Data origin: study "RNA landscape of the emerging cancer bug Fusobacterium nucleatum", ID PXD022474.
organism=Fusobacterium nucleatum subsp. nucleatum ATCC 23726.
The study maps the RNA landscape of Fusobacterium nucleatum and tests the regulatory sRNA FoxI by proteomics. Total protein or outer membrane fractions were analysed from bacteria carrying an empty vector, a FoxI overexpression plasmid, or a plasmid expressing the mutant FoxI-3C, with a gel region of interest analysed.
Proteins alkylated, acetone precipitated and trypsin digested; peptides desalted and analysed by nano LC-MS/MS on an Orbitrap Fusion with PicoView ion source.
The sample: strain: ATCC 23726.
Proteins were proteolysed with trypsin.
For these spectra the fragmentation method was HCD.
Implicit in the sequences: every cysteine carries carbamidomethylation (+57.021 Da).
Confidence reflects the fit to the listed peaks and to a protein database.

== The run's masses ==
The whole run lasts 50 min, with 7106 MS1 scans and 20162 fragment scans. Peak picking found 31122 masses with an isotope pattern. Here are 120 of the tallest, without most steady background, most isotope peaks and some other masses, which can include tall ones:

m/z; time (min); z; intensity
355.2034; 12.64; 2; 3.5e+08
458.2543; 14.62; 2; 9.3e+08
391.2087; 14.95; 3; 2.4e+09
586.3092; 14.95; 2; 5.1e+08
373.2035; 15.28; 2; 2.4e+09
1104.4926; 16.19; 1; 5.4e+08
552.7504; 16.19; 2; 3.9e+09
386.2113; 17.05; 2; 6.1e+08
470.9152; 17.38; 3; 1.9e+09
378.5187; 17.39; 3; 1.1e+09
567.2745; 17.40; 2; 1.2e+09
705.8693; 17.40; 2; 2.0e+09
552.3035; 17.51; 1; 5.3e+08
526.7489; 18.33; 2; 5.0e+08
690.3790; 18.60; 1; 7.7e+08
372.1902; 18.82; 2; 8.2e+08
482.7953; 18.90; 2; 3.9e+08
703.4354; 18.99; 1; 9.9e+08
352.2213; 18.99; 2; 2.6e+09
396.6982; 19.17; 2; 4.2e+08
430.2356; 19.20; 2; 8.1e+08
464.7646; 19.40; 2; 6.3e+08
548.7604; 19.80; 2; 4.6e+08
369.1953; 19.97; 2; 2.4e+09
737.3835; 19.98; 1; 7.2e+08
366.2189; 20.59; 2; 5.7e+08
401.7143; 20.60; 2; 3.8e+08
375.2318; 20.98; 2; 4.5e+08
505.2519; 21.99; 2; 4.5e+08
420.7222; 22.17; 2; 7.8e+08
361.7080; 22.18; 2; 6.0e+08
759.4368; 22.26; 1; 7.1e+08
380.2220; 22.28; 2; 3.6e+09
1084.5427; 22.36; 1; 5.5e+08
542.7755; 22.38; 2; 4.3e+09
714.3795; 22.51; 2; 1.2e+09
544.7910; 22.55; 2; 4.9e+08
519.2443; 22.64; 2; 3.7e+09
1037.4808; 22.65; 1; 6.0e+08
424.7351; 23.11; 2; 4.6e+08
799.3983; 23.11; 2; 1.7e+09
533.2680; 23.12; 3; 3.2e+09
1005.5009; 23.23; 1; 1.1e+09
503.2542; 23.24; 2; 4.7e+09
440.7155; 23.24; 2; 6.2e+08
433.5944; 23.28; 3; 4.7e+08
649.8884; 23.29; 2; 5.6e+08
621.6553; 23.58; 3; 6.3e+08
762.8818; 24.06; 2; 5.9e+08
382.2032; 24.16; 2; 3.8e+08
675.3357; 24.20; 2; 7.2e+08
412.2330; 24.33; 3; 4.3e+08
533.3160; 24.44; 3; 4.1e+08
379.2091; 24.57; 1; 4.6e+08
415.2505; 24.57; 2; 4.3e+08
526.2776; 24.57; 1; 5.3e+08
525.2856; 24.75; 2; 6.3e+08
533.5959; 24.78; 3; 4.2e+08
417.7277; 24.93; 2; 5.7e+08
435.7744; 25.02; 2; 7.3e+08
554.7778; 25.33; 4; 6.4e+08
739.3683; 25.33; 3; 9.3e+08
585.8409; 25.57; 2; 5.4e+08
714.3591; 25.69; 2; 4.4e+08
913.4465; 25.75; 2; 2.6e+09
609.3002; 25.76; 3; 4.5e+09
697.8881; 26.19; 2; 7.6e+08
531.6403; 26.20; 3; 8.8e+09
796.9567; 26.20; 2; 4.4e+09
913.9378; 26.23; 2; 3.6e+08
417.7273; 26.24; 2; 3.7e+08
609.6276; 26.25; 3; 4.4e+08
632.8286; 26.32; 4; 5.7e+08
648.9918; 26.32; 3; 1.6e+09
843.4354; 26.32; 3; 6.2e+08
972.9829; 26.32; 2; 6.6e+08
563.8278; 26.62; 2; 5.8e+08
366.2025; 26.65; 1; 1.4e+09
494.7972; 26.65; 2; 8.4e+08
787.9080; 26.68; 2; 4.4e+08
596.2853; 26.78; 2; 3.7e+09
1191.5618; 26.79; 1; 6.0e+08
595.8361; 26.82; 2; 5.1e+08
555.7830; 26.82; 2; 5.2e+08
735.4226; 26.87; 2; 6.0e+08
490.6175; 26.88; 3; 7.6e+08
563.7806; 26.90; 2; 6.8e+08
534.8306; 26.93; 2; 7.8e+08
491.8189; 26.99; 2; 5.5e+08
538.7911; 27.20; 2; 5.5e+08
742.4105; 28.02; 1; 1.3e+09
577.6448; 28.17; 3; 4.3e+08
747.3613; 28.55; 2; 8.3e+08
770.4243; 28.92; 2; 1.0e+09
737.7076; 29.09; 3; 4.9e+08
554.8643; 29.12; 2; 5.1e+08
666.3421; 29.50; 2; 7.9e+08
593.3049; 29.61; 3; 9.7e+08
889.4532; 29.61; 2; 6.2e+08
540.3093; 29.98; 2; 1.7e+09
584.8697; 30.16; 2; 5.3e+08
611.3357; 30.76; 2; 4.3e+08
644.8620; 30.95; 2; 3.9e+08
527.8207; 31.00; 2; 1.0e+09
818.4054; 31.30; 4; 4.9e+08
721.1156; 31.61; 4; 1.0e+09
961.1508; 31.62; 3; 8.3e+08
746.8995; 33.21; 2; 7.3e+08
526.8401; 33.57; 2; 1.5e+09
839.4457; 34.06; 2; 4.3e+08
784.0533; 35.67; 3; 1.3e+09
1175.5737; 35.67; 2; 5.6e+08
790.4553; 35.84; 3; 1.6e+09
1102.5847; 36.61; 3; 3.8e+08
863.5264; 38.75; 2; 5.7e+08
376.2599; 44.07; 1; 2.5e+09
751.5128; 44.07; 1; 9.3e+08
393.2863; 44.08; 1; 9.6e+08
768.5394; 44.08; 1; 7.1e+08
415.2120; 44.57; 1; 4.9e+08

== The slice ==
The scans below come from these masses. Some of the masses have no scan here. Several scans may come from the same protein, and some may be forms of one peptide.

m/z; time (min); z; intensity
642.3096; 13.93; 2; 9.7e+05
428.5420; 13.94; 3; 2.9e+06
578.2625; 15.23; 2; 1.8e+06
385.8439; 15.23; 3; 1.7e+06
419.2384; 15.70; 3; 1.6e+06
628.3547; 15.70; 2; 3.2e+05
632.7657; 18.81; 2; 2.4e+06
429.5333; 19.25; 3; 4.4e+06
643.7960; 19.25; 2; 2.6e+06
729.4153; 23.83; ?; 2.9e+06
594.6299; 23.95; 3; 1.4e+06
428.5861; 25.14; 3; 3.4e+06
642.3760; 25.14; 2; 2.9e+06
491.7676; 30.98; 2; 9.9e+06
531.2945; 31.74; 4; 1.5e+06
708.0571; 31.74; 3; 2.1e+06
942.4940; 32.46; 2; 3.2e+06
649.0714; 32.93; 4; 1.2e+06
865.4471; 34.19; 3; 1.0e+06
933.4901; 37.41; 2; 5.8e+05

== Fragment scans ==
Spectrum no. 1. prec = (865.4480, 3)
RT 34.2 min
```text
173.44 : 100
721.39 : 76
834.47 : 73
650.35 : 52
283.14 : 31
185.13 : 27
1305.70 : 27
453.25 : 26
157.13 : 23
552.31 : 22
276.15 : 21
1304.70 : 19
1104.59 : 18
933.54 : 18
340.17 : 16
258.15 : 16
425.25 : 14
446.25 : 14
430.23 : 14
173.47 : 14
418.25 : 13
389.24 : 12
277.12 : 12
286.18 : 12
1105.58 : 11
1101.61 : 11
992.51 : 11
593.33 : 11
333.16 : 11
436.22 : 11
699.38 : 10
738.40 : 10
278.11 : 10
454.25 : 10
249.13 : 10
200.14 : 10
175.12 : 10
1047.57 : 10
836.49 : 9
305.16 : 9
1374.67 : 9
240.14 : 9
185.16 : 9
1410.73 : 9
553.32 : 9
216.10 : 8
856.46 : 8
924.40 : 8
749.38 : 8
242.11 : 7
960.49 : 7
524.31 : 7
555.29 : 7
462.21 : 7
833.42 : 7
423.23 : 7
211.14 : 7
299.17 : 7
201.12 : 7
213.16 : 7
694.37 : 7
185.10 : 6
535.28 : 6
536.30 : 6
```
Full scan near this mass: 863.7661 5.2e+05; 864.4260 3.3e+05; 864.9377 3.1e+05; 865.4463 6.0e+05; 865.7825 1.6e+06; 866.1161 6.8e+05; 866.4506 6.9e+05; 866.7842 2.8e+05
Assigned peaks: {"276.15": "y2 +EK", "389.24": "y3 +I", "536.30": "y4 +F", "593.33": "y5 +G", "650.35": "y6 +G", "721.39": "y7 +A", "834.47": "y8 +I", "933.54": "y9 +V", "1047.57": "y10 +N", "1104.59": "y11 +G", "185.13": "b2 +AI", "286.18": "b3 +T", "738.40": "b8", "258.15": "y2-H2O", "157.13": "a2", "283.14": "internal-PGQ", "299.17": "internal-QGI", "333.16": "internal-AGGF", "453.25": "internal-PGQGI", "552.31": "internal-PGQGIV"}
Matches:
1) AITPGQGIVFYNNDGNVIAGGFIEK: confident

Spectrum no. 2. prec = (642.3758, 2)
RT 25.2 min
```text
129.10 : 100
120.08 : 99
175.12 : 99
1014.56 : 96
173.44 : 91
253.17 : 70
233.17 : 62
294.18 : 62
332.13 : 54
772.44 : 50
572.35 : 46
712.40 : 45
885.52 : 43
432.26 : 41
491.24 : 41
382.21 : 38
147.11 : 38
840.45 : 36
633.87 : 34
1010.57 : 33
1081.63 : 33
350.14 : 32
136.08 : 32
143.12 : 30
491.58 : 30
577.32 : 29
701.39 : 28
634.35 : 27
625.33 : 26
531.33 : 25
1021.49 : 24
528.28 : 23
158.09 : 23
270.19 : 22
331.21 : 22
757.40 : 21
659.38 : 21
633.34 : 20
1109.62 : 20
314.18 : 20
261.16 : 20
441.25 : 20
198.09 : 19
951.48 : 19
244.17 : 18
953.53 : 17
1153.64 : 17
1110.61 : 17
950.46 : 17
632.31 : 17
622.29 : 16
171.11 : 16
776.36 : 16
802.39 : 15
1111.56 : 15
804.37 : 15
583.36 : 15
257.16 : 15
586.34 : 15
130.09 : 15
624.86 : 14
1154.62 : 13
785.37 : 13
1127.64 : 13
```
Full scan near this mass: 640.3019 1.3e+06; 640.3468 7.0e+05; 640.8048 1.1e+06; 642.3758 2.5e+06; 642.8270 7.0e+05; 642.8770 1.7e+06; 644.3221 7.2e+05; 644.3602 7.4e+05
Assigned peaks: {"175.12": "y1 +R", "331.21": "y3 +GV", "572.35": "y5 +QL", "701.39": "y6 +E", "772.44": "y7 +A", "885.52": "y8 +L", "1014.56": "y9 +E", "270.19": "b2 +LR", "583.36": "b5 +ELA", "712.40": "b6 +E", "840.45": "b7 +Q", "953.53": "b8 +L", "1010.57": "b9 +G", "1109.62": "b10 +V", "158.09": "y1-NH3", "257.16": "y2-NH3", "314.18": "y3-NH3", "1153.64": "y10-NH3", "577.32": "y10-NH3++", "253.17": "b2-NH3", "382.21": "b3-NH3", "633.87": "prec-NH3++"}
Matches:
1) LRELAEQLGVR: confident

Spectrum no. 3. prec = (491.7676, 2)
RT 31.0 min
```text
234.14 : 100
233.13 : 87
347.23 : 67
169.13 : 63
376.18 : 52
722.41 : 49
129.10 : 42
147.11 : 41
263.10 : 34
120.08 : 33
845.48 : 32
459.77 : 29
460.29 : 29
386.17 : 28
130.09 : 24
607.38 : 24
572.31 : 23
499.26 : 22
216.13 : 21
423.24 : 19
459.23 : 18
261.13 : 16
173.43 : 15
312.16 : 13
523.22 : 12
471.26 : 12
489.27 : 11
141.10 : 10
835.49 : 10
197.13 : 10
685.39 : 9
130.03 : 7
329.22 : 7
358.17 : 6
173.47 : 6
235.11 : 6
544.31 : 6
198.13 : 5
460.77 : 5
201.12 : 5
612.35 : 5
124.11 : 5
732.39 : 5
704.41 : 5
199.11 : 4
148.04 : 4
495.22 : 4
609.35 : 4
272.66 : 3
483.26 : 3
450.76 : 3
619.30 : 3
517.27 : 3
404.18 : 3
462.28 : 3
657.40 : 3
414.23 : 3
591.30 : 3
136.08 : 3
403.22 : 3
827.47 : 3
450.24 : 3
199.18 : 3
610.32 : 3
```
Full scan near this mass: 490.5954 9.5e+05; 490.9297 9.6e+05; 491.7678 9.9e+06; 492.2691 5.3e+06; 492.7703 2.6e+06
Assigned peaks: {"147.11": "y1 +K", "234.14": "y2 +S", "347.23": "y3 +L", "607.38": "y5 +FI", "722.41": "y6 +D", "835.49": "y7 +L", "261.13": "b2 +M(+15.99)L", "523.22": "b4 +DF", "129.10": "y1-H2O", "130.09": "y1-NH3", "216.13": "y2-H2O", "329.22": "y3-H2O", "704.41": "y6-H2O", "197.13": "b2-CH4SO", "312.16": "b3-CH4SO", "459.23": "b4-CH4SO", "572.31": "b5-CH4SO", "685.39": "b6-CH4SO", "233.13": "a2", "459.77": "prec-CH4SO++", "483.26": "prec-NH3++", "201.12": "internal-LS", "235.11": "internal-DF-CO", "263.10": "internal-DF", "489.27": "internal-LDFI", "120.08": "imm F"}
Matches:
1) M(+15.99)LDFILSK: confident

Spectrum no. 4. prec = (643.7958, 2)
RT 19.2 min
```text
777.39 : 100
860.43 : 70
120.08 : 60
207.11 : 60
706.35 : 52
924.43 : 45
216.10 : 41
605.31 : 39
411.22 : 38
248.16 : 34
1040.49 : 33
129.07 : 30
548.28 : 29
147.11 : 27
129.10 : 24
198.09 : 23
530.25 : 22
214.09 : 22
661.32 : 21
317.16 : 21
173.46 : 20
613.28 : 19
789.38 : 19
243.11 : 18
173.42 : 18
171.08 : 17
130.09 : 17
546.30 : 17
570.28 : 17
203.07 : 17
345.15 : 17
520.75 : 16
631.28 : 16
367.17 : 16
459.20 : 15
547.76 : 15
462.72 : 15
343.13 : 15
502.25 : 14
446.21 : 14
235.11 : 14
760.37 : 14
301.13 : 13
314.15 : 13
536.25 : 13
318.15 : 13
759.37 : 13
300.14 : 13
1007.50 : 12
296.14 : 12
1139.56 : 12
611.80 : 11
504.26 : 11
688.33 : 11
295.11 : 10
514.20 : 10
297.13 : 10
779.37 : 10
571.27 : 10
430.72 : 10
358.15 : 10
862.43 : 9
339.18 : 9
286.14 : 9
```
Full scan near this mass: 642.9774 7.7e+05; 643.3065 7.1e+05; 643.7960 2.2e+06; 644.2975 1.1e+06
Assigned peaks: {"147.11": "y1 +K", "248.16": "y2 +T", "411.22": "y3 +Y", "548.28": "y4 +H", "605.31": "y5 +G", "706.35": "y6 +T", "777.39": "y7 +A", "924.43": "y8 +M(+15.99)", "462.72": "y8++", "536.25": "y9++ +F", "129.07": "b2 +GA", "216.10": "b3 +S", "129.10": "y1-H2O", "130.09": "y1-NH3", "688.33": "y6-H2O", "759.37": "y7-H2O", "760.37": "y7-NH3", "860.43": "y8-CH4SO", "430.72": "y8-CH4SO++", "1007.50": "y9-CH4SO", "198.09": "b3-H2O", "345.15": "b4-H2O", "611.80": "prec-CH4SO++", "207.11": "internal-SF-CO", "235.11": "internal-SF", "295.11": "internal-FM(+15.99)", "296.14": "internal-TGH", "301.13": "internal-HY", "358.15": "internal-GHY", "367.17": "internal-ATGH", "459.20": "internal-TGHY", "120.08": "imm F"}
Matches:
1) GASFM(+15.99)ATGHYTK: confident

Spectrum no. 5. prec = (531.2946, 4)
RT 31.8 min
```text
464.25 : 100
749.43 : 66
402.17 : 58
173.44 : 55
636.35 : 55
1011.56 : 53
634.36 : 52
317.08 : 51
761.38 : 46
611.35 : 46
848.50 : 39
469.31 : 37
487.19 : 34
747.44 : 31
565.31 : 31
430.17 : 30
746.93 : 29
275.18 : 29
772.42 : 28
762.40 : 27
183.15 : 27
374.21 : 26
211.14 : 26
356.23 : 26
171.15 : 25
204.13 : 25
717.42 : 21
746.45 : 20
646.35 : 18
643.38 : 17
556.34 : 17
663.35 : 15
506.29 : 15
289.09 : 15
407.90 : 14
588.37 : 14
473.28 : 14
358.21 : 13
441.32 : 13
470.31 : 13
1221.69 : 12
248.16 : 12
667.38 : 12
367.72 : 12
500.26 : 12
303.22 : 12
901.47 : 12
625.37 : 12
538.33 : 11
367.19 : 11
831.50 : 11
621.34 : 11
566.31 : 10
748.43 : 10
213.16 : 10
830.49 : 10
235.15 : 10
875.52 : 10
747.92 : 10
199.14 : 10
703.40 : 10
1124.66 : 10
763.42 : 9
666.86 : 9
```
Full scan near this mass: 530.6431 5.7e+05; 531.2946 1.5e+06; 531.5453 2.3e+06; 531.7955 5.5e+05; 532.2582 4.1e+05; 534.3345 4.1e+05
Assigned peaks: {"303.22": "y2 +RK", "565.31": "y4 +FD", "636.35": "y5 +A", "749.43": "y6 +L", "848.50": "y7 +V", "1011.56": "y8 +Y", "506.29": "y8++", "1124.66": "y9 +L", "1221.69": "y10 +P", "611.35": "y10++", "407.90": "y10+++", "646.35": "y17+++", "356.23": "b4", "469.31": "b5 +I", "556.34": "b6 +S", "643.38": "b7 +S", "772.42": "b8 +E", "901.47": "b9 +E", "830.49": "y7-H2O", "666.86": "y11-H2O++", "538.33": "b6-H2O", "625.37": "b7-H2O", "441.32": "a5", "374.21": "internal-PLY", "473.28": "internal-PLYV", "831.50": "y7-H2O isotope"}
Matches:
1) KGLGISSEEPLYVLAFDRK: confident

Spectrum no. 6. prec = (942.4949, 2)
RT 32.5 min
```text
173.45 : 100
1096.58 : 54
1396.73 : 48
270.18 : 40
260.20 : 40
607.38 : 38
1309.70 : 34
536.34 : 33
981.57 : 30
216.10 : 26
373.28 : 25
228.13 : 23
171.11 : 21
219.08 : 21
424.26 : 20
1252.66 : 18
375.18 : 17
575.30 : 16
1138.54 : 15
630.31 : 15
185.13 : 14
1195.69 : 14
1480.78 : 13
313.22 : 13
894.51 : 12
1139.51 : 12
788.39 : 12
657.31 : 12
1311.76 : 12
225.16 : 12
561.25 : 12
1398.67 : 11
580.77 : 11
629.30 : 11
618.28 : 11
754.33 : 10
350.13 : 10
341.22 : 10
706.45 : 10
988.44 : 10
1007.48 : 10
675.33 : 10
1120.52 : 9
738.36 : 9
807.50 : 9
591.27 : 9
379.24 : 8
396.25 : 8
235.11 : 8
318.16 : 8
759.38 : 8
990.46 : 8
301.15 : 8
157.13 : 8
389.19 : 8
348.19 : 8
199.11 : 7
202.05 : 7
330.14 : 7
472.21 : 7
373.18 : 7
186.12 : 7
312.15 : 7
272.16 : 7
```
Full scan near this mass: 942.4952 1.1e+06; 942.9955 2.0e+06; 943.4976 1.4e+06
Assigned peaks: {"260.20": "y2 +LK", "373.28": "y3 +L", "536.34": "y4 +Y", "607.38": "y5 +A", "706.45": "y6 +V", "807.50": "y7 +T", "981.57": "y9 +SS", "1096.58": "y10 +D", "1252.66": "y12 +GV", "1309.70": "y13 +G", "1396.73": "y14 +S", "171.11": "b2 +IG", "270.18": "b3 +V", "341.22": "b4 +A", "575.30": "b6 +M(+15.99)S", "788.39": "b9 +GGV", "990.46": "b11 +DS", "424.26": "b5-CH4SO", "313.22": "a4", "219.08": "internal-AM(+15.99)", "228.13": "internal-GVA", "272.16": "internal-TVA", "301.15": "internal-SGGV", "348.19": "internal-AYL"}
Matches:
1) IGVAM(+15.99)SGGVDSSTVAYLLK: confident

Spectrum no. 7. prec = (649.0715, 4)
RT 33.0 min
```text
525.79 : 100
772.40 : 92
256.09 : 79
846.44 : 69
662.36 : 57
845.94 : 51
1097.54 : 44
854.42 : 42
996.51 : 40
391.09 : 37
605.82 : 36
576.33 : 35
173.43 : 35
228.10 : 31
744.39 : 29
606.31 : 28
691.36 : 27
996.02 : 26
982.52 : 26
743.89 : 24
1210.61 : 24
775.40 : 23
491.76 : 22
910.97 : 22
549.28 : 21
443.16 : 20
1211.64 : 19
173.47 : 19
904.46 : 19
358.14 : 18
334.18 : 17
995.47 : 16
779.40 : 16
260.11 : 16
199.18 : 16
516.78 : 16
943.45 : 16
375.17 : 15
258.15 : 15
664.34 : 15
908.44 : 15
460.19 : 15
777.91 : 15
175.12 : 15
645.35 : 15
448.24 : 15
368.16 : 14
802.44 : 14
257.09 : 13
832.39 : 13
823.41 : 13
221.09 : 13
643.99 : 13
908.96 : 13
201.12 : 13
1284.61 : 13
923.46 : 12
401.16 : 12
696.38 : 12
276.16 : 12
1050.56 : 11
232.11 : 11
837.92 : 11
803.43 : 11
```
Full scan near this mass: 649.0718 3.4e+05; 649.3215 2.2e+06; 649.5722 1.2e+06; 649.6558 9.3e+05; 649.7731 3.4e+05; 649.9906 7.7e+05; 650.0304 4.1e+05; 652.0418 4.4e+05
Assigned peaks: {"276.16": "y2 +EK", "1050.56": "y8", "525.79": "y8++", "696.38": "y11++ +ILD", "777.91": "y12++ +Y", "846.44": "y13++ +H", "910.97": "y14++ +E", "996.02": "y16++ +GI", "664.34": "y16+++", "260.11": "b2 +VC", "258.15": "y2-H2O", "662.36": "y5-H2O", "516.78": "y8-H2O++", "837.92": "y13-NH3++", "232.11": "a2", "391.09": "internal-CDD", "401.16": "internal-DDLG", "996.51": "y16++ isotope"}
Matches:
1) VCDDLGIEHYILDVRDEFKEK: fairly confident

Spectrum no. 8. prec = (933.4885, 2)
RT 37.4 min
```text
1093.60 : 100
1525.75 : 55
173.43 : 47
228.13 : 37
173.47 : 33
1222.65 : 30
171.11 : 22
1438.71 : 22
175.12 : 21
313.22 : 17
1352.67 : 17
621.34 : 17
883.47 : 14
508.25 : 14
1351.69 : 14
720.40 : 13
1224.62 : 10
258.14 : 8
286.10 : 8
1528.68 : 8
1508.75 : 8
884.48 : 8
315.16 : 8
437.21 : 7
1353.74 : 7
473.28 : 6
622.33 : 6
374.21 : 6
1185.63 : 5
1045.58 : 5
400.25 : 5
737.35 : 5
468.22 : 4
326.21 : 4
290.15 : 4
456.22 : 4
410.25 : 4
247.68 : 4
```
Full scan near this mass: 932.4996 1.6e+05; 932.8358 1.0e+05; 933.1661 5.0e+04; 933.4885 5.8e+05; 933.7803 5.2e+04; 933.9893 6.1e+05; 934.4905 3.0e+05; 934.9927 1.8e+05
Assigned peaks: {"175.12": "y1 +R", "290.15": "y2 +D", "437.21": "y3 +F", "508.25": "y4 +A", "621.34": "y5 +L", "720.40": "y6 +V", "883.47": "y7 +Y", "1093.60": "y9 +PL", "1222.65": "y10 +E", "1351.69": "y11 +E", "1438.71": "y12 +S", "1525.75": "y13 +S", "171.11": "b2 +GL", "228.13": "b3 +G", "258.14": "internal-GIS", "374.21": "internal-PLY", "473.28": "internal-PLYV"}
Matches:
1) GLGISSEEPLYVLAFDR: confident

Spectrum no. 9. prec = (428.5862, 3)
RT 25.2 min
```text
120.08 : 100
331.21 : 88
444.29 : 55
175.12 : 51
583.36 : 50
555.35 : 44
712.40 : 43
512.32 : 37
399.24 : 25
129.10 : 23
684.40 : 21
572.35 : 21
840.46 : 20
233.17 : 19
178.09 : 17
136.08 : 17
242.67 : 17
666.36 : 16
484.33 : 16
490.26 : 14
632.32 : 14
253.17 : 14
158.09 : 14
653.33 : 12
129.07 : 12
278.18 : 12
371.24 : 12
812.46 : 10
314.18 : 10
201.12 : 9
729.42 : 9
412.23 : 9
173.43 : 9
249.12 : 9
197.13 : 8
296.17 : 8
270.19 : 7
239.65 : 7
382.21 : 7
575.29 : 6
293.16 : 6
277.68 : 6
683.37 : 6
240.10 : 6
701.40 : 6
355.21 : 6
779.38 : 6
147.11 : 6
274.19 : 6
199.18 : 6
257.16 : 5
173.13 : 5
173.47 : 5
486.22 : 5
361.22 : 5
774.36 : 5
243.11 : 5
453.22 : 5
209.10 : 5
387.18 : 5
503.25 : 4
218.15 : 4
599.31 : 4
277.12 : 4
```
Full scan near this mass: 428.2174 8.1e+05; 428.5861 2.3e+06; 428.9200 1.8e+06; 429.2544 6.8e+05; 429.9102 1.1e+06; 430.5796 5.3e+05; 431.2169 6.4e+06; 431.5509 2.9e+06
The same neutral mass as scan 2, in a different charge state and at about the same time. The peaks in common include scan 2's b2, b5, b6, b7, y1, y3, y5 and y6.
Assigned peaks: {"175.12": "y1 +R", "274.19": "y2 +V", "331.21": "y3 +G", "444.29": "y4 +L", "572.35": "y5 +Q", "701.40": "y6 +E", "270.19": "b2 +LR", "399.24": "b3 +E", "512.32": "b4 +L", "583.36": "b5 +A", "712.40": "b6 +E", "840.46": "b7 +Q", "158.09": "y1-NH3", "257.16": "y2-NH3", "314.18": "y3-NH3", "253.17": "b2-NH3", "382.21": "b3-NH3", "371.24": "a3", "484.33": "a4", "812.46": "a7"}
Matches:
1) LRELAEQLGVR: confident

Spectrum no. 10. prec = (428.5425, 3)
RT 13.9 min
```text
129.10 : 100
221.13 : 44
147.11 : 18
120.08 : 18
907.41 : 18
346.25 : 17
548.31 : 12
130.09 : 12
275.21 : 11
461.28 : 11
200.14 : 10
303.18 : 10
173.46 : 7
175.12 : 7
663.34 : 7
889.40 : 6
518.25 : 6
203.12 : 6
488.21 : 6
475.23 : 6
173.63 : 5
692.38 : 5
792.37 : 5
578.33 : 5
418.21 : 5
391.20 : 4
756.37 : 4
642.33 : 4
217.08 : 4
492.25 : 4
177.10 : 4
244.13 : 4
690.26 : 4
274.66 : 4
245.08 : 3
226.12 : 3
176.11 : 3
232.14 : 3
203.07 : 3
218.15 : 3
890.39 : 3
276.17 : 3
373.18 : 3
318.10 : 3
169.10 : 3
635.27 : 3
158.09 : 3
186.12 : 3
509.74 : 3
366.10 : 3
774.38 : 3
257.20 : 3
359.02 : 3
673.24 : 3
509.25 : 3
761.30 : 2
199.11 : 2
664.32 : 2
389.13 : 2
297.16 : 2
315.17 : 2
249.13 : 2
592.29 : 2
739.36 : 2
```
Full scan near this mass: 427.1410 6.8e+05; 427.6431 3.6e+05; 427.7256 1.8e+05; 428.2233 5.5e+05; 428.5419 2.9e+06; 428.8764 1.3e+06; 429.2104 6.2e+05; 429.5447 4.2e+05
Assigned peaks: {"147.11": "y1 +K", "275.21": "y2 +K", "346.25": "y3 +A", "173.63": "y3++", "461.28": "y4 +D", "548.31": "y5 +S", "274.66": "y5++", "663.34": "y6 +D", "792.37": "y7 +E", "907.41": "y8 +D", "518.25": "y9++ +K", "249.13": "b2 +TF", "492.25": "b4 +KD", "129.10": "y1-H2O", "130.09": "y1-NH3", "257.20": "y2-H2O", "774.38": "y7-H2O", "889.40": "y8-H2O", "890.39": "y8-NH3", "509.25": "y9-H2O++", "509.74": "y9-NH3++", "475.23": "b4-NH3", "221.13": "a2", "200.14": "internal-AK", "203.07": "internal-DS", "217.08": "internal-DE-CO", "244.13": "internal-KD", "245.08": "internal-DE", "276.17": "internal-FK", "315.17": "internal-DAK", "318.10": "internal-DSD", "373.18": "internal-KDE", "389.13": "internal-DSDA", "391.20": "internal-FKD", "120.08": "imm F"}
Matches:
1) TFKDEDSDAKK: confident

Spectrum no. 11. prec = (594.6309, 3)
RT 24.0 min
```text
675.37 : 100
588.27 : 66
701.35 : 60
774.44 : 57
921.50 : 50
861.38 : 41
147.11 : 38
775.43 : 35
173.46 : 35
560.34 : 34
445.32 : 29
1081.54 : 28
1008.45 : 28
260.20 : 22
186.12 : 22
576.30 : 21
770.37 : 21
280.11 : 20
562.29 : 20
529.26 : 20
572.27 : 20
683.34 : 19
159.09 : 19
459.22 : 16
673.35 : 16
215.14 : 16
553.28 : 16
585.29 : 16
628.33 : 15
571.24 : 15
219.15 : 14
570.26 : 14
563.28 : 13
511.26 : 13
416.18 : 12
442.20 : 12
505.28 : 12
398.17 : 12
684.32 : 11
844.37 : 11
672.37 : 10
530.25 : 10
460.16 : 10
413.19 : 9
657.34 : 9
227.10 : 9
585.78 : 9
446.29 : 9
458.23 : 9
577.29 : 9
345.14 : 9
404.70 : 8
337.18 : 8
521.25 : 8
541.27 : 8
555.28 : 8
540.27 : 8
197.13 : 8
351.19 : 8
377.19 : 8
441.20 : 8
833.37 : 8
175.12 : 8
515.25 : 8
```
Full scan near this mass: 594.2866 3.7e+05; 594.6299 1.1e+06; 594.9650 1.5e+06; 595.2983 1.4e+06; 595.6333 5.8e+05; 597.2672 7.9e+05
Assigned peaks: {"147.11": "y1 +K", "260.20": "y2 +L", "445.32": "y4 +GK", "560.34": "y5 +D", "675.37": "y6 +D", "774.44": "y7 +V", "921.50": "y8 +F", "1081.54": "y9 +C", "541.27": "y9++", "459.22": "b4", "588.27": "b5 +E", "701.35": "b6 +I", "861.38": "b7 +C", "1008.45": "b8 +F", "227.10": "b2-NH3", "441.20": "b4-H2O", "442.20": "b4-NH3", "570.26": "b5-H2O", "571.24": "b5-NH3", "683.34": "b6-H2O", "684.32": "b6-NH3", "844.37": "b7-NH3", "673.35": "a6", "186.12": "internal-GK", "345.14": "internal-SQE", "416.18": "internal-DDGK", "458.23": "internal-SQEI"}
Matches:
1) KDSQEICFVDDGKLK: confident

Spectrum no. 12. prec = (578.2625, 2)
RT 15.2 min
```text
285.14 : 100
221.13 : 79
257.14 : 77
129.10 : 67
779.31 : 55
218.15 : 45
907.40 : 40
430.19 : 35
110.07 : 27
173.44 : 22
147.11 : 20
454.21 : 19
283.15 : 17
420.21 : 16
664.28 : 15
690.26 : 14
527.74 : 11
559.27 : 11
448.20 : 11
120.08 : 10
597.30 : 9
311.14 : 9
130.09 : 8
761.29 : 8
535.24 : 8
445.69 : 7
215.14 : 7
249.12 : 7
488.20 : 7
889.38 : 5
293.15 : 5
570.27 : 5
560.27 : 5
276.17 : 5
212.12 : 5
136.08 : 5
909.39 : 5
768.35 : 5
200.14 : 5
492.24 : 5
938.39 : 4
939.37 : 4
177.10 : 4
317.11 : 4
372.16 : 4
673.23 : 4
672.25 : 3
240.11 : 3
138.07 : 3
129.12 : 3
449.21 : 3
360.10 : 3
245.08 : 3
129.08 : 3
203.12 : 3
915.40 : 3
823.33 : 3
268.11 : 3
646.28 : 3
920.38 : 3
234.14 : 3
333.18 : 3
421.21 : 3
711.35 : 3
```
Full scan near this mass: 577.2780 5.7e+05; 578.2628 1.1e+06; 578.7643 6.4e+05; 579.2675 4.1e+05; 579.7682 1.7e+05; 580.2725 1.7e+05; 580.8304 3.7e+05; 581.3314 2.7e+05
Relative to scan 10, the neutral mass is about 128.10 Da lighter. Recurring here: scan 10's b2, b4 and y1. Shifted by that mass: that scan's y3 to 218.15 (y2 here), y4 to 333.18 (y3 here), y5 to 420.21 (y4 here), y6 to 535.24 (y5 here), y7 to 664.28 (y6 here).
Assigned peaks: {"147.11": "y1 +K", "218.15": "y2 +A", "333.18": "y3 +D", "420.21": "y4 +S", "535.24": "y5 +D", "664.28": "y6 +E", "779.31": "y7 +D", "907.40": "y8 +K", "454.21": "y8++", "527.74": "y9++ +F", "249.12": "b2 +TF", "492.24": "b4 +KD", "129.10": "y1-H2O", "130.09": "y1-NH3", "200.14": "y2-H2O", "646.28": "y6-H2O", "761.29": "y7-H2O", "889.38": "y8-H2O", "445.69": "y8-NH3++", "920.38": "b8-H2O", "221.13": "a2", "245.08": "internal-DE", "276.17": "internal-FK", "360.10": "internal-DED", "120.08": "imm F"}
Matches:
1) TFKDEDSDAK: confident

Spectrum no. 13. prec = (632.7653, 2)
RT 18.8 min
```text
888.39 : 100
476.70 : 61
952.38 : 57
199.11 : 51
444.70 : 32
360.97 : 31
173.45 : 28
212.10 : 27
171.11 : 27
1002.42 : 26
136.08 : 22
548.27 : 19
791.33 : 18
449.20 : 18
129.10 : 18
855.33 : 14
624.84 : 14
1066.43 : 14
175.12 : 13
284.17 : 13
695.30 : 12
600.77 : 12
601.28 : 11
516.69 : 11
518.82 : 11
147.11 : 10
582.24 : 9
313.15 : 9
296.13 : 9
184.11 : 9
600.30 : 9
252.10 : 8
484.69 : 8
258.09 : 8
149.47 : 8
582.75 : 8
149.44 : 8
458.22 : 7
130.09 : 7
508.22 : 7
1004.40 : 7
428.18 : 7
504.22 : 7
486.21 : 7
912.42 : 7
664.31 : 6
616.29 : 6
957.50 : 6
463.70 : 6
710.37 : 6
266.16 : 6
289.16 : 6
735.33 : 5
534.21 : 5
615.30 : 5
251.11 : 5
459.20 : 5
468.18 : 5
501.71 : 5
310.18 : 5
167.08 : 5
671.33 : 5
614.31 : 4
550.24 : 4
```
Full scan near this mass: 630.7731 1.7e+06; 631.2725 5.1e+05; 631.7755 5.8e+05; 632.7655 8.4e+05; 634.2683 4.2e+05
Assigned peaks: {"175.12": "y1 +R", "289.16": "y2 +N", "449.20": "y3 +C", "548.27": "y4 +V", "695.30": "y5 +M(+15.99)", "855.33": "y6 +C", "428.18": "y6++", "952.38": "y7 +P", "476.70": "y7++", "1066.43": "y8 +N", "582.24": "y9++ +P", "199.11": "b2 +TP", "313.15": "b3 +N", "791.33": "y6-CH4SO", "888.39": "y7-CH4SO", "444.70": "y7-CH4SO++", "468.18": "y7-NH3++", "1002.42": "y8-CH4SO", "296.13": "b3-NH3", "171.11": "a2", "600.77": "prec-CH4SO++"}
Matches:
1) TPNPCM(+15.99)VCNR: confident

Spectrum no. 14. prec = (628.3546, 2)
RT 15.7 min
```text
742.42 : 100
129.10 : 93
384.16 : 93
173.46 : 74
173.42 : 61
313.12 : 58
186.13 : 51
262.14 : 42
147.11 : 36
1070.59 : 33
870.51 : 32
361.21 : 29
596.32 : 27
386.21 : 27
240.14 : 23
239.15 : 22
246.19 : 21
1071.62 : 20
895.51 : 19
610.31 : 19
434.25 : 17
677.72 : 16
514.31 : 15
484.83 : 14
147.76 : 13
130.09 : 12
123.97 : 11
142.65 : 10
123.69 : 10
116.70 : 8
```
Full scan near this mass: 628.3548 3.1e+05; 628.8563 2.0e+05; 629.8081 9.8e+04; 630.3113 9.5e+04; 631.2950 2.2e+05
Assigned peaks: {"147.11": "y1 +K", "262.14": "y2 +D", "361.21": "y3 +V", "742.42": "y7", "870.51": "y8 +K", "1070.59": "y10 +AE", "186.13": "b2 +GK", "386.21": "b4 +AE", "514.31": "b5 +K", "895.51": "b9", "129.10": "y1-H2O", "130.09": "y1-NH3", "239.15": "b3-H2O", "240.14": "b3-NH3"}
Matches:
1) GKAEKPGNIVDK: confident

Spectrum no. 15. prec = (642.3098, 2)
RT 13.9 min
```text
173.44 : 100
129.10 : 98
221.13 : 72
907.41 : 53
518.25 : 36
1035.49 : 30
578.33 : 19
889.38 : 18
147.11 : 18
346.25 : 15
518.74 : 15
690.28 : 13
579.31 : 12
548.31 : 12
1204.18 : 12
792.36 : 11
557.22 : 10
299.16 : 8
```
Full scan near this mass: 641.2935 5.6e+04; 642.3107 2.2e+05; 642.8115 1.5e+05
The same neutral mass as scan 10, in a different charge state and at about the same time. Shared peaks include that scan's y1, y3, y5, y7, y8 and y9++.
Assigned peaks: {"147.11": "y1 +K", "346.25": "y3 +AK", "548.31": "y5 +SD", "792.36": "y7 +ED", "907.41": "y8 +D", "1035.49": "y9 +K", "518.25": "y9++", "129.10": "y1-H2O", "889.38": "y8-H2O", "221.13": "a2"}
Matches:
1) TFKDEDSDAKK: confident

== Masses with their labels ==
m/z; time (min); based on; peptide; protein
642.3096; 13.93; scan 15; TFKDEDSDAKK; mnmA1
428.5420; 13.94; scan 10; TFKDEDSDAKK; mnmA1
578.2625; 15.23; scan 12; TFKDEDSDAK; mnmA1
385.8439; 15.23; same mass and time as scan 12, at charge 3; TFKDEDSDAK; mnmA1
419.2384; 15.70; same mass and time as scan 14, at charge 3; GKAEKPGNIVDK; mnmA1
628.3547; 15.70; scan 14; GKAEKPGNIVDK; mnmA1
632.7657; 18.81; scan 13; TPNPCM(+15.99)VCNR; mnmA1
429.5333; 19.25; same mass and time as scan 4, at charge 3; GASFM(+15.99)ATGHYTK; a variant or close relative of mnmA1
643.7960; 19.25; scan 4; GASFM(+15.99)ATGHYTK; a variant or close relative of mnmA1
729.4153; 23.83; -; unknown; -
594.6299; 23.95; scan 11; KDSQEICFVDDGKLK; mnmA1
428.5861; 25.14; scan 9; LRELAEQLGVR; mnmA1
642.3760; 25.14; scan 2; LRELAEQLGVR; mnmA1
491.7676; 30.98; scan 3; M(+15.99)LDFILSK; mnmA1
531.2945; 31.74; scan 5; KGLGISSEEPLYVLAFDRK; mnmA1
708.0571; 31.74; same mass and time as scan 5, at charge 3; KGLGISSEEPLYVLAFDRK; mnmA1
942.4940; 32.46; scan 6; IGVAM(+15.99)SGGVDSSTVAYLLK; a variant or close relative of mnmA1
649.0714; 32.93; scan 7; VCDDLGIEHYILDVRDEFKEK; mnmA1
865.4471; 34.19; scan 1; AITPGQGIVFYNNDGNVIAGGFIEK; mnmA1
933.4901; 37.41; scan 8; GLGISSEEPLYVLAFDR; mnmA1

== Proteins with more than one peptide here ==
- Scans 1, 2, 3, 4, 5, 6, 7, 8, 9, 10, 11, 12, 13, 14 and 15: 13 peptides of tRNA-specific 2-thiouridylase MnmA 1 (mnmA1, Q8R5X3) or of its close relatives.